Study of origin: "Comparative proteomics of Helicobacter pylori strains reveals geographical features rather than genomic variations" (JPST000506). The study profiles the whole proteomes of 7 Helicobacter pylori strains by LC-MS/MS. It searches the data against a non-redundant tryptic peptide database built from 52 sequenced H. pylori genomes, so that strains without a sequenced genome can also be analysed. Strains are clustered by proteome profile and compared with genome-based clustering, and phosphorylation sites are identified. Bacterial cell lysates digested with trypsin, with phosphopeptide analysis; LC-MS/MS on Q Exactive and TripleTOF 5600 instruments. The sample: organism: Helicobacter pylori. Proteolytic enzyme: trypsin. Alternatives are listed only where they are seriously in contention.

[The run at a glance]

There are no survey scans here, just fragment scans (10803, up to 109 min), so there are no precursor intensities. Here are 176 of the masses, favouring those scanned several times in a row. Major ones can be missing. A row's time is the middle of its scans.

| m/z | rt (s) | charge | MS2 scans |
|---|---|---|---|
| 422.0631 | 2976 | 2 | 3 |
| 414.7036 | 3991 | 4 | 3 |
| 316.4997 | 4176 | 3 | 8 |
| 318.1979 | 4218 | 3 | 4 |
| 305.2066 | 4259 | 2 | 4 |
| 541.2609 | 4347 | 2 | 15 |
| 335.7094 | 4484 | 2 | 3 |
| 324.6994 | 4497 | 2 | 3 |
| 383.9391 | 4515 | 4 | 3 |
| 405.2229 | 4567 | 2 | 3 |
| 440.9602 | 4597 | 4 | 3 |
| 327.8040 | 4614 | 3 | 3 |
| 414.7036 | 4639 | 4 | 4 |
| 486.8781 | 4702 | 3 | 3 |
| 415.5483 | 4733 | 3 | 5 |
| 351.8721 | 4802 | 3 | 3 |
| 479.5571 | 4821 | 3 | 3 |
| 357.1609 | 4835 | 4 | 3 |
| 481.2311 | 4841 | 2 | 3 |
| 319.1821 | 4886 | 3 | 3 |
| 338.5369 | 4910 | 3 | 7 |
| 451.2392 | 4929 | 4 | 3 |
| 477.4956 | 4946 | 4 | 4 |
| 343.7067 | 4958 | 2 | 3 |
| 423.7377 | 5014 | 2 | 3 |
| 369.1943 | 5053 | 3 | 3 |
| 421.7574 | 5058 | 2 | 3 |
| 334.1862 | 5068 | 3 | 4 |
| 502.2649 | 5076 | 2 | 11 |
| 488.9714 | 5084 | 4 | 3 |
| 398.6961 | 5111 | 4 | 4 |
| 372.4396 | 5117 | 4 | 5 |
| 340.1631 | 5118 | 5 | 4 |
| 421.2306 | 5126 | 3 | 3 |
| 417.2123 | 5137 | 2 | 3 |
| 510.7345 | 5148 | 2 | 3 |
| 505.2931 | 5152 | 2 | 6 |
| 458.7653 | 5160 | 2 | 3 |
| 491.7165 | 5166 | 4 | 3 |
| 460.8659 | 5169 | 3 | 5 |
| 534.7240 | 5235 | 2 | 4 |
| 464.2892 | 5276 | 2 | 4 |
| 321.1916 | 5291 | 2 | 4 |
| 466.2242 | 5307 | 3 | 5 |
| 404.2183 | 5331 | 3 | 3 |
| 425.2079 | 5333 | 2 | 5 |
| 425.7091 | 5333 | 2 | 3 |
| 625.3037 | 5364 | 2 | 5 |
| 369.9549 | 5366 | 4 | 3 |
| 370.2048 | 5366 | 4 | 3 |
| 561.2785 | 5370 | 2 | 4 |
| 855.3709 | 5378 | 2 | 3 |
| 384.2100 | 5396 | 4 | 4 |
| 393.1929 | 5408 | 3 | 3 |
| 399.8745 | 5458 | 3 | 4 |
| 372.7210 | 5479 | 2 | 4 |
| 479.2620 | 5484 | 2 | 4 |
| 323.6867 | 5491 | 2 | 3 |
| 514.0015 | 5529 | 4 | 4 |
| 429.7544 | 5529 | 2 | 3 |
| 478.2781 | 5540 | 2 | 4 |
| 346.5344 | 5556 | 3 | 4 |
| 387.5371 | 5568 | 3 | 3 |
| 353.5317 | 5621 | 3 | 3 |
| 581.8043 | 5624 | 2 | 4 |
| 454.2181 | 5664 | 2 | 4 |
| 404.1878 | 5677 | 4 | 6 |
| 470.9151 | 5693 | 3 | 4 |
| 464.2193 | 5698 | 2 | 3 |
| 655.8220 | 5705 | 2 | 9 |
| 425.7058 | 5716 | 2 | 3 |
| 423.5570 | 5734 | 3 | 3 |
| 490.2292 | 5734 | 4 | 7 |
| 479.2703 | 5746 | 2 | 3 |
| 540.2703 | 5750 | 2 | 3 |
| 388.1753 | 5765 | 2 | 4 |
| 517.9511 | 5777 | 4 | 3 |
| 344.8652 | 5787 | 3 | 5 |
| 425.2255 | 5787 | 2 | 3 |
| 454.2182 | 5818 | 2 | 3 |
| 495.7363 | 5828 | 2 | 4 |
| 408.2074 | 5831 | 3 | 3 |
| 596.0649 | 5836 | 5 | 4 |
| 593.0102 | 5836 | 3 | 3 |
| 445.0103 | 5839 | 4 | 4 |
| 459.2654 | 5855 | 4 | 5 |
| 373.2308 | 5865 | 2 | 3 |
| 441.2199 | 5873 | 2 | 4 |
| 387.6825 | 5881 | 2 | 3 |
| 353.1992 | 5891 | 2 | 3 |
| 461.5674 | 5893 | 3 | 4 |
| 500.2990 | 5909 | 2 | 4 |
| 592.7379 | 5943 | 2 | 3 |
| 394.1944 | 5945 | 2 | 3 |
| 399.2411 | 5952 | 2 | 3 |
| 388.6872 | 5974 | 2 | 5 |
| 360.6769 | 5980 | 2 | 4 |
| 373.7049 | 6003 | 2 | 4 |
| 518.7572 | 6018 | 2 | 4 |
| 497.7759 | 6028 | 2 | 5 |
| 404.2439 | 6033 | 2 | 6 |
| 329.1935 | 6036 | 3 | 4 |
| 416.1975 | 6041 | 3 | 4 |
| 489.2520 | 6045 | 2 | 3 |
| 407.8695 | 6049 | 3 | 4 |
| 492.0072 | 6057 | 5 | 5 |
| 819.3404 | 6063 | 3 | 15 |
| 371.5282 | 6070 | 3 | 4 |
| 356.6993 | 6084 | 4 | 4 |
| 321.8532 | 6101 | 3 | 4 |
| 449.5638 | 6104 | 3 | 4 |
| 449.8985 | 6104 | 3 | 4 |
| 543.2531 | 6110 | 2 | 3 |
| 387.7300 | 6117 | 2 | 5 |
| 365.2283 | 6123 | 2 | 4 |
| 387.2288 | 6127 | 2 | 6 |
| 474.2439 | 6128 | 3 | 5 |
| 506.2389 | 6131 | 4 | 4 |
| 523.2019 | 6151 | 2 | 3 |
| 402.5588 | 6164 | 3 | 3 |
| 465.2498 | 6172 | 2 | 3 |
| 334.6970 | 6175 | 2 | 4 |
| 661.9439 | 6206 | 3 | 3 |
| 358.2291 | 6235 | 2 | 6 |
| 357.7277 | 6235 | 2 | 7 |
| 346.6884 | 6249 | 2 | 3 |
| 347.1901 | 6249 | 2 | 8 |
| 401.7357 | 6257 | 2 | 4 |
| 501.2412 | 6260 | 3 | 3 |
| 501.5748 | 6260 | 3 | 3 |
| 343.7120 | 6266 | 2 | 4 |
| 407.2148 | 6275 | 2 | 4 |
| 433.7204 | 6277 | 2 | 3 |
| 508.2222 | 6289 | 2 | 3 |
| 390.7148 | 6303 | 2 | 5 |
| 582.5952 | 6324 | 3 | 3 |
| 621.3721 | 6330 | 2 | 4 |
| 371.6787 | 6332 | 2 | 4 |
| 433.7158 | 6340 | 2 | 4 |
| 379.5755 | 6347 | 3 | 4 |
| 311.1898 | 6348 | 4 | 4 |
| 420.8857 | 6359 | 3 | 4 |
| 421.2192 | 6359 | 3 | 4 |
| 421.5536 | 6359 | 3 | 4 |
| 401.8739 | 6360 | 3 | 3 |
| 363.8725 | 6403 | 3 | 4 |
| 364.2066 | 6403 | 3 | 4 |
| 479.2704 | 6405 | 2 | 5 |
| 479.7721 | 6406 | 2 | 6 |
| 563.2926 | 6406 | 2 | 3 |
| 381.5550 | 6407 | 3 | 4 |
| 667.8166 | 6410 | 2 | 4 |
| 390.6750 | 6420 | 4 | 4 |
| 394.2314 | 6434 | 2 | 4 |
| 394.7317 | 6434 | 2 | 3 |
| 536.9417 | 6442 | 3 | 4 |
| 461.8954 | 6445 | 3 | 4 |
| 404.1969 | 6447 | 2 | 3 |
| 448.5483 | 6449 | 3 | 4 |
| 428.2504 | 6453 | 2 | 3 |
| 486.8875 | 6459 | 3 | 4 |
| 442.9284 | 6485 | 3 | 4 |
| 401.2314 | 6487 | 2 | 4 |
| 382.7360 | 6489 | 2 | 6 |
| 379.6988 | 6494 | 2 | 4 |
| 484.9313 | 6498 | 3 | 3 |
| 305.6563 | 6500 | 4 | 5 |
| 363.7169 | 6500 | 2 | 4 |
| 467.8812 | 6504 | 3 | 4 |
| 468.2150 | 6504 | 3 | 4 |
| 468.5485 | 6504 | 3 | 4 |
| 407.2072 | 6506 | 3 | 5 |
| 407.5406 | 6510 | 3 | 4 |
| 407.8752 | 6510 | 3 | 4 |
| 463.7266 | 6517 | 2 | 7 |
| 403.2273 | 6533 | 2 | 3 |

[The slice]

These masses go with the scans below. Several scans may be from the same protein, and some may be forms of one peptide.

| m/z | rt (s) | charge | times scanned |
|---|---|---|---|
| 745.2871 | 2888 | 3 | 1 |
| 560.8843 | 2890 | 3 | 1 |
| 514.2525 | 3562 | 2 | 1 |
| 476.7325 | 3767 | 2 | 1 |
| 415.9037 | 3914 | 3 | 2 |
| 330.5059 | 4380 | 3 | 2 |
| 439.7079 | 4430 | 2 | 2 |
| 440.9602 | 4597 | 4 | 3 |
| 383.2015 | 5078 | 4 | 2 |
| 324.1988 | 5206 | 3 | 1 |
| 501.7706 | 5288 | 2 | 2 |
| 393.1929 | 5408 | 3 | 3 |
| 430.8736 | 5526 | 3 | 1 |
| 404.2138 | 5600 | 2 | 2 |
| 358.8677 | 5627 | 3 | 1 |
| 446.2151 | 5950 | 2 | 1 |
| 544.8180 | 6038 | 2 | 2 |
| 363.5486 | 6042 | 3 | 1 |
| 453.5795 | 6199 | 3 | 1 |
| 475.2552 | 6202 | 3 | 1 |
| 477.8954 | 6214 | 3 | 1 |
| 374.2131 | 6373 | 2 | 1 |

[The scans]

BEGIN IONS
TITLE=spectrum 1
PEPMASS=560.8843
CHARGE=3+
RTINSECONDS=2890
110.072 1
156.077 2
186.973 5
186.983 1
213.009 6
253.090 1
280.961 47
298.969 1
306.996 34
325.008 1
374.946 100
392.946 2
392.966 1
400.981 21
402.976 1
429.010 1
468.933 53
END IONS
Fragment matches: -
Top hit: unassigned

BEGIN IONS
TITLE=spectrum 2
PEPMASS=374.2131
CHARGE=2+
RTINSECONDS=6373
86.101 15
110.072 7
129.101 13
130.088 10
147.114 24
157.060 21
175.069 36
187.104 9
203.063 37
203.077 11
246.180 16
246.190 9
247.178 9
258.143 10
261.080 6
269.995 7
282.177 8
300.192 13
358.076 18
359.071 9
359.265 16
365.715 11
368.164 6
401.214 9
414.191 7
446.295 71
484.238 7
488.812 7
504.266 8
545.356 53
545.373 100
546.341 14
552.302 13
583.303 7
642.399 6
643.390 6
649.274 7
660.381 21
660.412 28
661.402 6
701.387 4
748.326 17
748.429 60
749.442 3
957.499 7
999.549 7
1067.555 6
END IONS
Fragment matches:
y1-H2O	129.10
y1-NH3	130.09
y1	147.11
a2	175.07
b2	203.06
y2	246.18
int(VSI-H2O)	282.18
int(VSI)	300.19
y3	359.27
y4	446.30
b5-H2O	484.24
y5	545.37
b6-H2O	583.30
y6	660.38
Top hit: SDVSIVK (0.90)
Protein: CagY like protein (B0X56_00870, A0ABD6QYZ0)

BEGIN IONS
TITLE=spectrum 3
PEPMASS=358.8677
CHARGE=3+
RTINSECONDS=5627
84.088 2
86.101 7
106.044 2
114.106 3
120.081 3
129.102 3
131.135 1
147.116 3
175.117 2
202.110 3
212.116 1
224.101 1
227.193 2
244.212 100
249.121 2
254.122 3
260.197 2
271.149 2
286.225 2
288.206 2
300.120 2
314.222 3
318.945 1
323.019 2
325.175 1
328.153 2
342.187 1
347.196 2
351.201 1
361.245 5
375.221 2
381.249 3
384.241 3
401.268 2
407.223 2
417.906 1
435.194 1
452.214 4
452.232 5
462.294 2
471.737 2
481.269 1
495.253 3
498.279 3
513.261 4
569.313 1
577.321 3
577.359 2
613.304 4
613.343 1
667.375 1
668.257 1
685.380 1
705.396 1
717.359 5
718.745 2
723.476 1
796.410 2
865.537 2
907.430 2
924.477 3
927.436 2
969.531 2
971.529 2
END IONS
Fragment matches:
y1-H2O	129.10
b2-NH3	254.12
y2	260.20
b2	271.15
y3	361.25
b3	384.24
y4	462.29
b4	498.28
y5	577.32
b5	613.30
Top hit: NRLNDTTLK (0.90)
Protein: Glucose-6-phosphate isomerase (pgi, O25781)

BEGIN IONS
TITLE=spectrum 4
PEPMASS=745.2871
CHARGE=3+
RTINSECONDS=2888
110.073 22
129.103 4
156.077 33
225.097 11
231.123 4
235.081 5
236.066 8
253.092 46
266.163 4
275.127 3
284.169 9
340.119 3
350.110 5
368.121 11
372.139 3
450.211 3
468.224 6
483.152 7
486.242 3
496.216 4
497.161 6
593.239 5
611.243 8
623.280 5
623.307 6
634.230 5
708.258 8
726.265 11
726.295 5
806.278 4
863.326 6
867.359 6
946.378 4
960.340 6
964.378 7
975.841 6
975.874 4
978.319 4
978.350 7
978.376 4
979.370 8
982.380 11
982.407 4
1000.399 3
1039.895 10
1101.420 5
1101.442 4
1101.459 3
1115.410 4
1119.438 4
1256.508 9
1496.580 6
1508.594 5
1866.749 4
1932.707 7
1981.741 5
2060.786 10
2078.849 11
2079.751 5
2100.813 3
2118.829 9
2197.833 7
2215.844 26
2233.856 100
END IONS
Fragment matches:
imm H	110.07
y1	156.08
a2	225.10
b2-H2O	235.08
b2	253.09
y2-H2O	266.16
y2	284.17
a3	340.12
b3-H2O	350.11
b3	368.12
y4-H2O	468.22
b4	483.15
int(HDDK)	496.22
int(HDED)	497.16
b5-H2O	593.24
b5	611.24
y5	623.28
b6-H2O	708.26
b6	726.27
b13++	806.28
b7	863.33
y7	867.36
b8-H2O	960.34
y8-H2O	964.38
b16++	975.84
b8	978.35
y8	982.38
b17++	1039.90
y9-H2O	1101.44
b9	1115.41
y9	1119.44
y10	1256.51
y12	1508.59
y15	1866.75
b16-H2O	1932.71
y16	1981.74
b17-H2O	2060.79
y17-H2O	2100.81
y17	2118.83
parent	2233.86
Top hit: DHDDKDHDHHDEDHSDKH (0.99)
Protein: DUF1104 domain-containing protein (F7218_05370, A0A7K1P0Q4)

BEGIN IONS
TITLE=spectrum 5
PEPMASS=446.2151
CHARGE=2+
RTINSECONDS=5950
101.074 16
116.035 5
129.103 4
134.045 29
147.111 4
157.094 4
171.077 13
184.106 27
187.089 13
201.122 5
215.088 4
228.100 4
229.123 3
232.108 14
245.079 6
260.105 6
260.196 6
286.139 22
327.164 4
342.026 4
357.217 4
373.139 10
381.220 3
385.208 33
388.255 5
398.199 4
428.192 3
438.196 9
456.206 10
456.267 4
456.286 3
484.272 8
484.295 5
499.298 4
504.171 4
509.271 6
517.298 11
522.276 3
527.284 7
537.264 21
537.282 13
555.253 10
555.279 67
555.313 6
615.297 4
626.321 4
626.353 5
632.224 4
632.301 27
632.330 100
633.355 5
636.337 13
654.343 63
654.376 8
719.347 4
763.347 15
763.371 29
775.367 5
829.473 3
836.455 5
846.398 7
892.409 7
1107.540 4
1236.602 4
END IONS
Fragment matches:
y1-H2O	129.10
y1	147.11
a2	232.11
b2	260.11
y2	260.20
y3	388.26
b4	504.17
y4	517.30
y5-NH3	615.30
b5	632.22
y5	632.33
y6	763.37
Top hit: (+57.02)-AMDEQLK (0.55) / (+57.02)-AMDEQIK (0.30)
Protein: Flagellin B (flaB, Q07911) (or a close relative)

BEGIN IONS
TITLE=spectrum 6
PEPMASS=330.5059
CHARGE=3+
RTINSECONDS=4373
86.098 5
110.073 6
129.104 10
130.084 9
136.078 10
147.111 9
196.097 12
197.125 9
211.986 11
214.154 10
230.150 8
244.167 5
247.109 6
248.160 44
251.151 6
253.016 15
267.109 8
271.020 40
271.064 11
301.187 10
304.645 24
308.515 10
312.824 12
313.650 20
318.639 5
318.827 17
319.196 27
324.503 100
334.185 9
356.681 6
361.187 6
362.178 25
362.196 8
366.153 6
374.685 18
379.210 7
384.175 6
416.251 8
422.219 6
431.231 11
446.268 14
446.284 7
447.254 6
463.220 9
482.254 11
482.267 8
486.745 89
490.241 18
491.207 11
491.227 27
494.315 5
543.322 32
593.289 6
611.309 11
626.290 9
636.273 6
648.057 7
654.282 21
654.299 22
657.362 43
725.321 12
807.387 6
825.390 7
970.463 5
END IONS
Fragment matches:
imm L/I	86.10
imm H	110.07
y1-H2O	129.10
y1-NH3	130.08
imm Y	136.08
y1	147.11
a2	214.15
y2-H2O	230.15
y2	248.16
int(LH)	251.15
int(HE)	267.11
y3-H2O	301.19
y3	319.20
parent-H2O+++	324.50
b3-NH3	362.18
y6++	374.69
b3	379.21
y7-H2O++	422.22
y7++	431.23
y4	482.27
b4-H2O	490.24
b4-NH3	491.23
y5-H2O	593.29
y5	611.31
b5-NH3	654.28
b6-NH3	725.32
b7-H2O	825.39
Top hit: QLHEYATK (0.99)
Protein: DUF1104 domain-containing protein (F7218_05370, A0A7K1P0Q4)

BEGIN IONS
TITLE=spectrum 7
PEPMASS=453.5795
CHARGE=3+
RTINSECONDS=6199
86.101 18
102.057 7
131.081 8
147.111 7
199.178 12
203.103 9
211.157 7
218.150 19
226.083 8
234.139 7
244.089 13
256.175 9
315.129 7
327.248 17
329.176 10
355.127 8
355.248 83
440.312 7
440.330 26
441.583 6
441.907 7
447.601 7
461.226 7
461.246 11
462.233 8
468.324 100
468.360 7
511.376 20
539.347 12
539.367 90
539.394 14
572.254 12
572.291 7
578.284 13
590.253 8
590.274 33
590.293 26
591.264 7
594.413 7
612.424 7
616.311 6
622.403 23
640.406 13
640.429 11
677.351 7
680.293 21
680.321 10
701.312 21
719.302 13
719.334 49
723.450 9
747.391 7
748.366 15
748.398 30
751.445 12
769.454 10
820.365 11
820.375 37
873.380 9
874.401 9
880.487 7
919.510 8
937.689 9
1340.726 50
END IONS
Fragment matches:
y1	147.11
y2	218.15
b2	256.18
int(NEA)	315.13
a3	327.25
y3-H2O	329.18
b3	355.25
a4	440.33
y4	461.23
b4	468.32
b5	539.37
y5-H2O	572.25
y5	590.27
b6-H2O	622.40
b6	640.41
y6-H2O	701.31
y6	719.33
b7-H2O	751.45
b7	769.45
y7	820.37
y8-H2O	873.38
b8-H2O	880.49
Top hit: RVVIATEENEAK (0.99)
Protein: Bifunctional diaminohydroxyphosphoribosylaminopyrimidine deaminase/5-amino-6-(5-phosphoribosylamino)uracil reductase (F7209_02475, A0ABD6HHX0)

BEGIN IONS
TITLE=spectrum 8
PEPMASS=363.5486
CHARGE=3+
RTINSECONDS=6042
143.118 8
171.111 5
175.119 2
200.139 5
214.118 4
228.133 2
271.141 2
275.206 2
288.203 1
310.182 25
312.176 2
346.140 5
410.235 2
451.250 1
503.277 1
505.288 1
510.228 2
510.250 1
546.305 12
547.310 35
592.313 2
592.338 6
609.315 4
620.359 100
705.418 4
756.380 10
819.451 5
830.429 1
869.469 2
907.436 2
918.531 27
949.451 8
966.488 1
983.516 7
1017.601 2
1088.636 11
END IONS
Fragment matches:
a2	143.12
b2	171.11
y2	275.21
y7++	410.24
y8-NH3++	451.25
y4	505.29
y5	592.34
y6	705.42
y7	819.45
y8	918.53
y9	1017.60
parent	1088.64
Top hit: AVVNISTEKK (0.99)
Protein: DegQ family serine endoprotease (HGK51_02175, A0ABD7CBI9)

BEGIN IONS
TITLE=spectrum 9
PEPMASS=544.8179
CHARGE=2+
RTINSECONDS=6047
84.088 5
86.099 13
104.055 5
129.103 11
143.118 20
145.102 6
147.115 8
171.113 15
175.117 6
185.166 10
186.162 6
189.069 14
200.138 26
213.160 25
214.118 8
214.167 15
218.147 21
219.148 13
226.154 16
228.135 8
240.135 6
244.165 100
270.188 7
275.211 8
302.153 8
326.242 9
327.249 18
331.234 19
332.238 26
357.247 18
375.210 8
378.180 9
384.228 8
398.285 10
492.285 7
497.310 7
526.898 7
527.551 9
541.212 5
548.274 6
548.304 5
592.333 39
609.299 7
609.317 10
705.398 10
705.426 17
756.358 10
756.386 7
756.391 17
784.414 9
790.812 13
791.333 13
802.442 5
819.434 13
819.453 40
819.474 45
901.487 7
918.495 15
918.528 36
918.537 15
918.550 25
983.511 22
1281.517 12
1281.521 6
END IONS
The same neutral mass as scan 8, in a different charge state and at about the same time. Shared peaks include that scan's b2, y2, y5, y6, y7 and y8.
Fragment matches:
imm L/I	86.10
y1-H2O	129.10
a2	143.12
y1	147.12
b2	171.11
b3	270.19
y2	275.21
b4	384.23
b5	497.31
y5	592.33
y6	705.43
y7-NH3	802.44
y7	819.45
y8-NH3	901.49
y8	918.53
Top hit: AVVNISTEKK (0.99)
Protein: DegQ family serine endoprotease (HGK51_02175, A0ABD7CBI9)

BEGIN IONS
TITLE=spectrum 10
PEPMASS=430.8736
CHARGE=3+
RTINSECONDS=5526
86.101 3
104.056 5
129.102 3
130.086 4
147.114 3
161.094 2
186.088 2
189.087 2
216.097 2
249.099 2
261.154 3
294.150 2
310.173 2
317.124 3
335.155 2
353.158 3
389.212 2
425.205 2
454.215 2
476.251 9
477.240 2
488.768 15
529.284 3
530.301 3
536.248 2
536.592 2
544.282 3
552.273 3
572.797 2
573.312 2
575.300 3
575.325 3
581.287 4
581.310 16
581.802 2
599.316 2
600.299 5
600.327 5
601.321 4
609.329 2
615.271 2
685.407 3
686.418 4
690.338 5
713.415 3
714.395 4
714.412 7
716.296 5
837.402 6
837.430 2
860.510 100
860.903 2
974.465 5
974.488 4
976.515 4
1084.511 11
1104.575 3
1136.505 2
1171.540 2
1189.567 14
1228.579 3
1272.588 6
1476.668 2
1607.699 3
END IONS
Fragment matches:
y1-H2O	129.10
y1-NH3	130.09
y1	147.11
a2	161.09
b2	189.09
y2	261.15
int(SQH)	353.16
y3	389.21
parent-NH3+++	425.21
y4	476.25
y5	575.33
y6	690.34
b6	716.30
y7	837.40
y8	974.47
y9-H2O	1084.51
y10-H2O	1171.54
y10	1189.57
Top hit: TSQHFDVSQNK (0.99)
Protein: Tol-Pal system protein TolB (tolB, O25751)

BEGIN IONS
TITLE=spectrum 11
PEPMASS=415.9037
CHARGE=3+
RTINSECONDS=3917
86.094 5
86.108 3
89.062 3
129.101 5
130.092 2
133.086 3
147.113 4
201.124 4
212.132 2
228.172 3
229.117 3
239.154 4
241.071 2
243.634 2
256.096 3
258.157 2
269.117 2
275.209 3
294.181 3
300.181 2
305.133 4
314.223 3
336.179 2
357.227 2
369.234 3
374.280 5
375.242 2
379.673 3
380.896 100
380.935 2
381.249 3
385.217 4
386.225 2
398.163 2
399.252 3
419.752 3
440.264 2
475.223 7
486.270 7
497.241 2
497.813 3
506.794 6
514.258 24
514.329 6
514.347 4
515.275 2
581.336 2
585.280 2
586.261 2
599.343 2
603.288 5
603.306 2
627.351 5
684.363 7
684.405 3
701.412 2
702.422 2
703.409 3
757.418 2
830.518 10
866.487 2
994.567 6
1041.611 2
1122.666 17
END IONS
Fragment matches: -
Top hit: no peptide assigned

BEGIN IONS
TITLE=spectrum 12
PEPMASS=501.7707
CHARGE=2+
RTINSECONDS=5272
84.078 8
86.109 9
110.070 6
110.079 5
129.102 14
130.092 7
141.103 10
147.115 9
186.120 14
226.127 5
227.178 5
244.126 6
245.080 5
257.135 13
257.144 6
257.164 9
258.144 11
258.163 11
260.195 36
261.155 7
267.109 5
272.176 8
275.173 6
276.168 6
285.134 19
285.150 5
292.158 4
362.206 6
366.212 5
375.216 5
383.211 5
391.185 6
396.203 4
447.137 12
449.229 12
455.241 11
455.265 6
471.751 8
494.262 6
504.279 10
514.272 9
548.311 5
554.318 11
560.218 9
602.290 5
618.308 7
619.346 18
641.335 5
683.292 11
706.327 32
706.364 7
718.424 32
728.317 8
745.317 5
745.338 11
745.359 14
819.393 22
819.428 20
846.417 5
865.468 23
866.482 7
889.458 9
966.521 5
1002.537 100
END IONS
Fragment matches:
imm H	110.07
y1-H2O	129.10
y1	147.12
y2-NH3	244.13
a2	257.14
int(AVS)	258.14
y2	261.16
b2	285.13
y3	362.21
y4	449.23
b4	455.24
y5	548.31
b5	554.32
y6	619.35
b6	641.34
y8	865.47
parent	1002.54
Top hit: HFVAVSTNK (0.99)
Protein: Glucose-6-phosphate isomerase (pgi, O25781)

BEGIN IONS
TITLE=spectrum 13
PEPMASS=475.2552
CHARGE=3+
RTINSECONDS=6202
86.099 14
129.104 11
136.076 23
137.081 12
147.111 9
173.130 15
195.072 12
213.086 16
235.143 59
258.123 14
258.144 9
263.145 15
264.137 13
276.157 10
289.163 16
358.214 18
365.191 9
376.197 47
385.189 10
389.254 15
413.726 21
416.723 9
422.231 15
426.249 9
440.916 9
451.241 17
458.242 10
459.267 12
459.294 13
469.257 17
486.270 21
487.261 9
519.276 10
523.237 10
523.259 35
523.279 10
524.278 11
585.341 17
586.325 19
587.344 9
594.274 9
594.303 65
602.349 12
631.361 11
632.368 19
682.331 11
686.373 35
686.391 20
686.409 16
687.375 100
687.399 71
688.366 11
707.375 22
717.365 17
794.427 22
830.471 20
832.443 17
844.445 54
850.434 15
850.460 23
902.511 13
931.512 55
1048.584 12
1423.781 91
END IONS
Fragment matches:
imm L/I	86.10
y3	289.16
y4	376.20
parent-H2O+++	469.26
y5	523.26
y6	594.30
y7	707.38
b6	717.37
y8	794.43
b7	830.47
b9	1048.58
Top hit: KHHQVSIAFSGGR (0.99)
Protein: 6-phosphogluconolactonase (pgl, A0AAD1DCH5)

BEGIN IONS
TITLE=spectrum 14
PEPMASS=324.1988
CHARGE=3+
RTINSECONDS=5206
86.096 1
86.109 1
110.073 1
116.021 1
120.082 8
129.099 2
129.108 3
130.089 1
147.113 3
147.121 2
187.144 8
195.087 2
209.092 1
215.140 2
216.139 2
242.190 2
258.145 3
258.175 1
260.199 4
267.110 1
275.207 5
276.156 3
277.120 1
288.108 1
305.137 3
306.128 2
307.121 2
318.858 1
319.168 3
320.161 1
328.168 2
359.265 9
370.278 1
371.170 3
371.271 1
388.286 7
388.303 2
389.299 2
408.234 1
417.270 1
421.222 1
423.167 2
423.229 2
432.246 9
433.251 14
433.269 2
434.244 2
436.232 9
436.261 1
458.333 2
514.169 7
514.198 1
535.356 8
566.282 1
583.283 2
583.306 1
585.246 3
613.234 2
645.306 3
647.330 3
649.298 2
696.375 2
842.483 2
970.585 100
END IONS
Fragment matches:
imm L/I	86.10
imm H	110.07
imm F	120.08
y1	147.11
b2	195.09
y2	275.21
b3-H2O	305.14
y3-H2O	370.28
y3-NH3	371.27
y3	388.29
a4	408.23
y7++	417.27
b4	436.23
y4	535.36
b5-NH3	566.28
b5	583.31
b6	696.38
parent	970.59
Top hit: HGQLFIKK (0.99)
Protein: DUF874 family protein (HPKE_03110, A0A7G1HNC6)

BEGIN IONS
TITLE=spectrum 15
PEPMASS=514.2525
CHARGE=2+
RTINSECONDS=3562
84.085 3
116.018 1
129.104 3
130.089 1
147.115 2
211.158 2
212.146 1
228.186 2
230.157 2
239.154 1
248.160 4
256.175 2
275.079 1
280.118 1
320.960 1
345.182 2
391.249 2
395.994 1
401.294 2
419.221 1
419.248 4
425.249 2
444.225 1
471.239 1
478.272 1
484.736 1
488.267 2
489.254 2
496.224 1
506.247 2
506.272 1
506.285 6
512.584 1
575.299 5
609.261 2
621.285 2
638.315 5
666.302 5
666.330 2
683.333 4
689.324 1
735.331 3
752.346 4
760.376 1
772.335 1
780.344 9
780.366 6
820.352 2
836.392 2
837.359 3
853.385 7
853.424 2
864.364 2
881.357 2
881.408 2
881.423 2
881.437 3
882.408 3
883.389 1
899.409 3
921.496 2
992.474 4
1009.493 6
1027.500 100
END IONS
Fragment matches:
y1-H2O	129.10
y1	147.12
a2	228.19
b2-NH3	239.15
y2	248.16
b2	256.18
y3-NH3	345.18
a3	391.25
b3	419.25
b4-H2O	488.27
b4-NH3	489.25
b4	506.27
y5	609.26
b5	666.30
a6	752.35
y6	772.34
b6	780.34
y7-H2O	853.39
b7-NH3	864.36
b7	881.41
parent	1027.50
Top hit: RVYSC(+57.02)NTK (0.98)
Protein: NADH-quinone oxidoreductase subunit G (EGV97_01445, A0A7Z6V1K2)

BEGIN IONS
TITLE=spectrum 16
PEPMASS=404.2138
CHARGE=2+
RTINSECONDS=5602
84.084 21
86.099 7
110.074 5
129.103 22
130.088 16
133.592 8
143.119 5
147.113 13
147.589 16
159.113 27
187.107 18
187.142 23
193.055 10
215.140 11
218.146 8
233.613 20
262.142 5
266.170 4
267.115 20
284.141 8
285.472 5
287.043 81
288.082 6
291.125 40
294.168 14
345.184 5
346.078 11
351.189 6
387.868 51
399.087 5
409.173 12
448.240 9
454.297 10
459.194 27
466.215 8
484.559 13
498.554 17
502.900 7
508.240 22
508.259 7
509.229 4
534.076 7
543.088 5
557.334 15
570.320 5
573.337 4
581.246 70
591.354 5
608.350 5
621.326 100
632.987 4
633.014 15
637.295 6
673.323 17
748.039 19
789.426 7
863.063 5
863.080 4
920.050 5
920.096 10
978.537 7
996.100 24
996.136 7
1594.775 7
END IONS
Fragment matches:
y1-H2O	129.10
y1-NH3	130.09
y1	147.11
a2	159.11
b2	187.11
y2	262.14
y3	409.17
y4	508.24
y5	621.33
Top hit: SVLVM(+15.99)DK (0.90)
Protein: Glycine--tRNA ligase beta subunit (glyS, A0AB37UYZ7)

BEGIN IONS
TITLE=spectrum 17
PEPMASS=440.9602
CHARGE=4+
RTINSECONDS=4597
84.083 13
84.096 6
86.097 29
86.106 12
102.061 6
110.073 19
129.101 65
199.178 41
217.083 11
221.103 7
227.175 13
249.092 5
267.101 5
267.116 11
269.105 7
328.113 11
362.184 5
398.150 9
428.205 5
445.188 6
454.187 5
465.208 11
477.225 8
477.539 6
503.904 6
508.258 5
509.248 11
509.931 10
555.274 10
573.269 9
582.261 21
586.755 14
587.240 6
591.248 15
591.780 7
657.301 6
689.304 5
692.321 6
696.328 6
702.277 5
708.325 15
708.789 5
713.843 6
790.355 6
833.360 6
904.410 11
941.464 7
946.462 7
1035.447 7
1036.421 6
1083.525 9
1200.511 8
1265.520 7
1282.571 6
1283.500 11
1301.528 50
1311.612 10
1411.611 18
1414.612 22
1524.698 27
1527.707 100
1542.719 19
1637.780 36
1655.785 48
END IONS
Fragment matches: -
Top hit: unknown

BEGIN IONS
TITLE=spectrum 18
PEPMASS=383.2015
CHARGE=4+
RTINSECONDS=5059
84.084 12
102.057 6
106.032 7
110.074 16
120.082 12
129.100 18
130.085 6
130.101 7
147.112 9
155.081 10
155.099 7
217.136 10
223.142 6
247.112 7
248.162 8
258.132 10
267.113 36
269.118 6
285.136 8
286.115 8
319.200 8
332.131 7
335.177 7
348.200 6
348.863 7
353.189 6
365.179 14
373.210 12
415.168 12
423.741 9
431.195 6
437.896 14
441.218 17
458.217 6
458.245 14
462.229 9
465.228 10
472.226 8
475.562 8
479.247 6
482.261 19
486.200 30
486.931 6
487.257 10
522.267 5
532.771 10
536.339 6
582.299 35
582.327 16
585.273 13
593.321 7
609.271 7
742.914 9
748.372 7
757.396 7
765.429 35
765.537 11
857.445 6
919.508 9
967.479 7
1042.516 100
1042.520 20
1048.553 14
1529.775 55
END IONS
Fragment matches:
imm E	102.06
imm H	110.07
imm F	120.08
y1-NH3	130.09
y1	147.11
y2	248.16
y3	319.20
b5++	335.18
y9+++	373.21
y10+++	437.90
y4-NH3	465.23
y4	482.26
y11+++	486.93
y6	748.37
b7	919.51
b8	1048.55
Top hit: AFH(+57.02)KQLHEYATK (0.15) / (+57.02)-AFHKQLHEYATK (0.15) / AFHK(+57.02)QLHEYATK (0.05)
Protein: DUF1104 domain-containing protein (F7218_05370, A0A7K1P0Q4), if the peptide is right

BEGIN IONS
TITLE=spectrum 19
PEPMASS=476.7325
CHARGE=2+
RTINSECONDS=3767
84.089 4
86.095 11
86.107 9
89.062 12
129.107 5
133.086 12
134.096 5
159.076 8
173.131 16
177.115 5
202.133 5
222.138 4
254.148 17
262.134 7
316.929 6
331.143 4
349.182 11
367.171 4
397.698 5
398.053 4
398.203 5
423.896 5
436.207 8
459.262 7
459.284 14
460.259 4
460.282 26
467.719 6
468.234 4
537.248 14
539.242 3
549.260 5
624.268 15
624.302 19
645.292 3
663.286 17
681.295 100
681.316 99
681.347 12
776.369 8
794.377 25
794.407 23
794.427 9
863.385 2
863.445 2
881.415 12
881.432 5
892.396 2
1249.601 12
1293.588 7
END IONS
Fragment matches:
imm L/I	86.10
b2	159.08
b3-H2O	254.15
y2	262.13
y8++	397.70
b5-H2O	398.20
y4	436.21
parent-H2O++	467.72
y5	537.25
y6	624.27
y7-H2O	663.29
y7	681.30
y8-H2O	776.37
y8	794.38
y9	881.42
Top hit: ASIGSTSSDK (0.99)
Protein: Flagellin B (flaB, Q07911)

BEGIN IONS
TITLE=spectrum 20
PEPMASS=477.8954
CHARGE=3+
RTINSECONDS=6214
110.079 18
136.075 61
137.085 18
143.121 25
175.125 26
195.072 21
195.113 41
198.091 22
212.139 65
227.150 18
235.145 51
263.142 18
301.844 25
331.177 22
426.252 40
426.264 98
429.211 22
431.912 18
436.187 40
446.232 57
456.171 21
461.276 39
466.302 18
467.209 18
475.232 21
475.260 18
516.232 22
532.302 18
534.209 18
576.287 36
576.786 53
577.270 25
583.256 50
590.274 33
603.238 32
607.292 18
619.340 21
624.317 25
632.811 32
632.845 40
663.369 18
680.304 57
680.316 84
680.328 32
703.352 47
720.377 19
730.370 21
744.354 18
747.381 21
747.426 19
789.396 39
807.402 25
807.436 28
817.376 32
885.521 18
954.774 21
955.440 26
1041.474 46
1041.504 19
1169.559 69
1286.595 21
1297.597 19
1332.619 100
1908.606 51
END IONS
Fragment matches:
imm Y	136.08
a2	235.15
b2	263.14
y9-H2O++	576.29
y4	590.27
y5	703.35
y8	1041.47
y9	1169.56
y10	1332.62
Top hit: VYQSHNIDYHR (0.98)
Protein: GlutamylGlutaminyl-tRNA synthetase (gltX2, Q9ZLJ1)

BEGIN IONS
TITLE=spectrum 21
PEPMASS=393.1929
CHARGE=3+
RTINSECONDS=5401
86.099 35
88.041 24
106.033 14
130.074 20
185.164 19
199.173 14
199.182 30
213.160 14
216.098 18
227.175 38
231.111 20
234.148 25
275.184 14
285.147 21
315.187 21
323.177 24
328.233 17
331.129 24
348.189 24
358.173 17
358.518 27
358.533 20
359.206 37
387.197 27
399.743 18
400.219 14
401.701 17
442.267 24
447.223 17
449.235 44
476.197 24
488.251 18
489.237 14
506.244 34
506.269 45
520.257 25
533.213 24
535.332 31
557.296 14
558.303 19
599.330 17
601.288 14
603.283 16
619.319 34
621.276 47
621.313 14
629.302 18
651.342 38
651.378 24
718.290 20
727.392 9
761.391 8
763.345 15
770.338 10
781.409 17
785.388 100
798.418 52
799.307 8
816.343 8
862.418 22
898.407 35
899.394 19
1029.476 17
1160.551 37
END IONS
Fragment matches:
imm L/I	86.10
a2	199.18
b2	227.18
y2	234.15
y3	348.19
parent-H2O+++	387.20
b4	442.27
y4	449.24
y9++	476.20
y5-H2O	488.25
y5-NH3	489.24
b5	557.30
y6-H2O	603.28
y6	621.28
y7-H2O	718.29
Top hit: LLTNDN(+0.98)GTNSK (0.90)
Protein: Outer membrane protein HopQ (hopQ, A0A377RXJ4)

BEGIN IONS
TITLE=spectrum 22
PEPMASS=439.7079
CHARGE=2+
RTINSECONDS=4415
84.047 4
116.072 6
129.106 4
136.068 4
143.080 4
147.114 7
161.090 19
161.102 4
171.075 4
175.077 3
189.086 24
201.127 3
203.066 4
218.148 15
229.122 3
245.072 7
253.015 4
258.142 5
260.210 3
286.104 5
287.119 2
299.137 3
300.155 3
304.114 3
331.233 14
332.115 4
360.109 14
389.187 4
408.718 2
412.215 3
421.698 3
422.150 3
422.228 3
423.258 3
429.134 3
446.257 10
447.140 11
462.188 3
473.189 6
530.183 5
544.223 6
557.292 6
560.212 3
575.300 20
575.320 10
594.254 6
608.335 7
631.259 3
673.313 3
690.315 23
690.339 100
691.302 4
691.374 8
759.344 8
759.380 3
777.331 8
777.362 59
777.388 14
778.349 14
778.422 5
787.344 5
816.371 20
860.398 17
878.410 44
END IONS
Fragment matches:
y1	147.11
a2	161.09
b2-H2O	171.08
b2	189.09
y2-NH3	201.13
int(SD)	203.07
y2	218.15
b3-H2O	286.10
int(DLA)	300.16
b3	304.11
y3	331.23
y7++	389.19
y4	446.26
int(DEDL)	473.19
b5-H2O	530.18
y5-H2O	557.29
y5	575.30
y6-NH3	673.31
y6	690.34
y7-H2O	759.34
y7	777.36
parent	878.41
Top hit: TSDEDLAK (0.99)
Protein: DUF1104 domain-containing protein (F7218_05370, A0A7K1P0Q4)

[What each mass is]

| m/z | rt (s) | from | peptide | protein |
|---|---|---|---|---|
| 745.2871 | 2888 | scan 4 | DHDDKDHDHHDEDHSDKH | DUF1104 domain-containing protein (A0A7K1P0Q4) |
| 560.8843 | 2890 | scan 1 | unassigned | - |
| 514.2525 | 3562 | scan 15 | RVYSC(+57.02)NTK | NADH-quinone oxidoreductase subunit G (A0A7Z6V1K2) |
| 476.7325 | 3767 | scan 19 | ASIGSTSSDK | flaB |
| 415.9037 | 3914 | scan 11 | unassigned | - |
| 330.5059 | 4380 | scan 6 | QLHEYATK | DUF1104 domain-containing protein (A0A7K1P0Q4) |
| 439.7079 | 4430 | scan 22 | TSDEDLAK | DUF1104 domain-containing protein (A0A7K1P0Q4) |
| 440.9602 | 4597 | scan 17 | unassigned | - |
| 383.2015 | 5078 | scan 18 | AFH(+57.02)KQLHEYATK (only a guess) | DUF1104 domain-containing protein (A0A7K1P0Q4), if the peptide is right |
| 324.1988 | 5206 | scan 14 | HGQLFIKK | DUF874 family protein (A0A7G1HNC6) |
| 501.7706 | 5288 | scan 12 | HFVAVSTNK | pgi |
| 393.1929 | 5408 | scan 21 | LLTNDN(+0.98)GTNSK | hopQ |
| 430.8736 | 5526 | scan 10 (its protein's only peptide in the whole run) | TSQHFDVSQNK | tolB (rests on one peptide) |
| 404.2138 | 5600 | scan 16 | SVLVM(+15.99)DK | glyS |
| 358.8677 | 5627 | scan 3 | NRLNDTTLK | pgi |
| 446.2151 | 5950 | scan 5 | (+57.02)-AMDEQLK (I or L uncertain) | flaB (or a close relative) |
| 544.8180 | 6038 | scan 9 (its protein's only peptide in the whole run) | AVVNISTEKK | DegQ family serine endoprotease (A0ABD7CBI9) (rests on one peptide) |
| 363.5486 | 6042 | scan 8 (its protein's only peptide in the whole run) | AVVNISTEKK | DegQ family serine endoprotease (A0ABD7CBI9) (rests on one peptide) |
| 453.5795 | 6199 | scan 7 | RVVIATEENEAK | Bifunctional diaminohydroxyphosphoribosylaminopyrimidine deaminase/5-amino-6-(5-phosphoribosylamino)uracil reductase (A0ABD6HHX0) |
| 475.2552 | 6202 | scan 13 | KHHQVSIAFSGGR | pgl |
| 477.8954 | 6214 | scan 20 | VYQSHNIDYHR | gltX2 |
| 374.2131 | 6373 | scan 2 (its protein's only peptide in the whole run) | SDVSIVK | CagY like protein (A0ABD6QYZ0) (rests on one peptide) |

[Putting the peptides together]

- Scans 3 and 12: 2 peptides of Glucose-6-phosphate isomerase (pgi, O25781). These scans cover residues 51-59 and 235-243 of its 545 residues.
- Scans 4, 6 and 22: 3 peptides of DUF1104 domain-containing protein (F7218_05370, A0A7K1P0Q4). These scans cover residues 26-33, 68-75 and 139-156 of its 156 residues. Scan 18 may belong here too.
- Scans 5 and 19: 2 peptides of Flagellin B (flaB, Q07911). These scans cover residues 81-87 and 159-168 of its 514 residues. 1 of the peptides could also come from a close relative.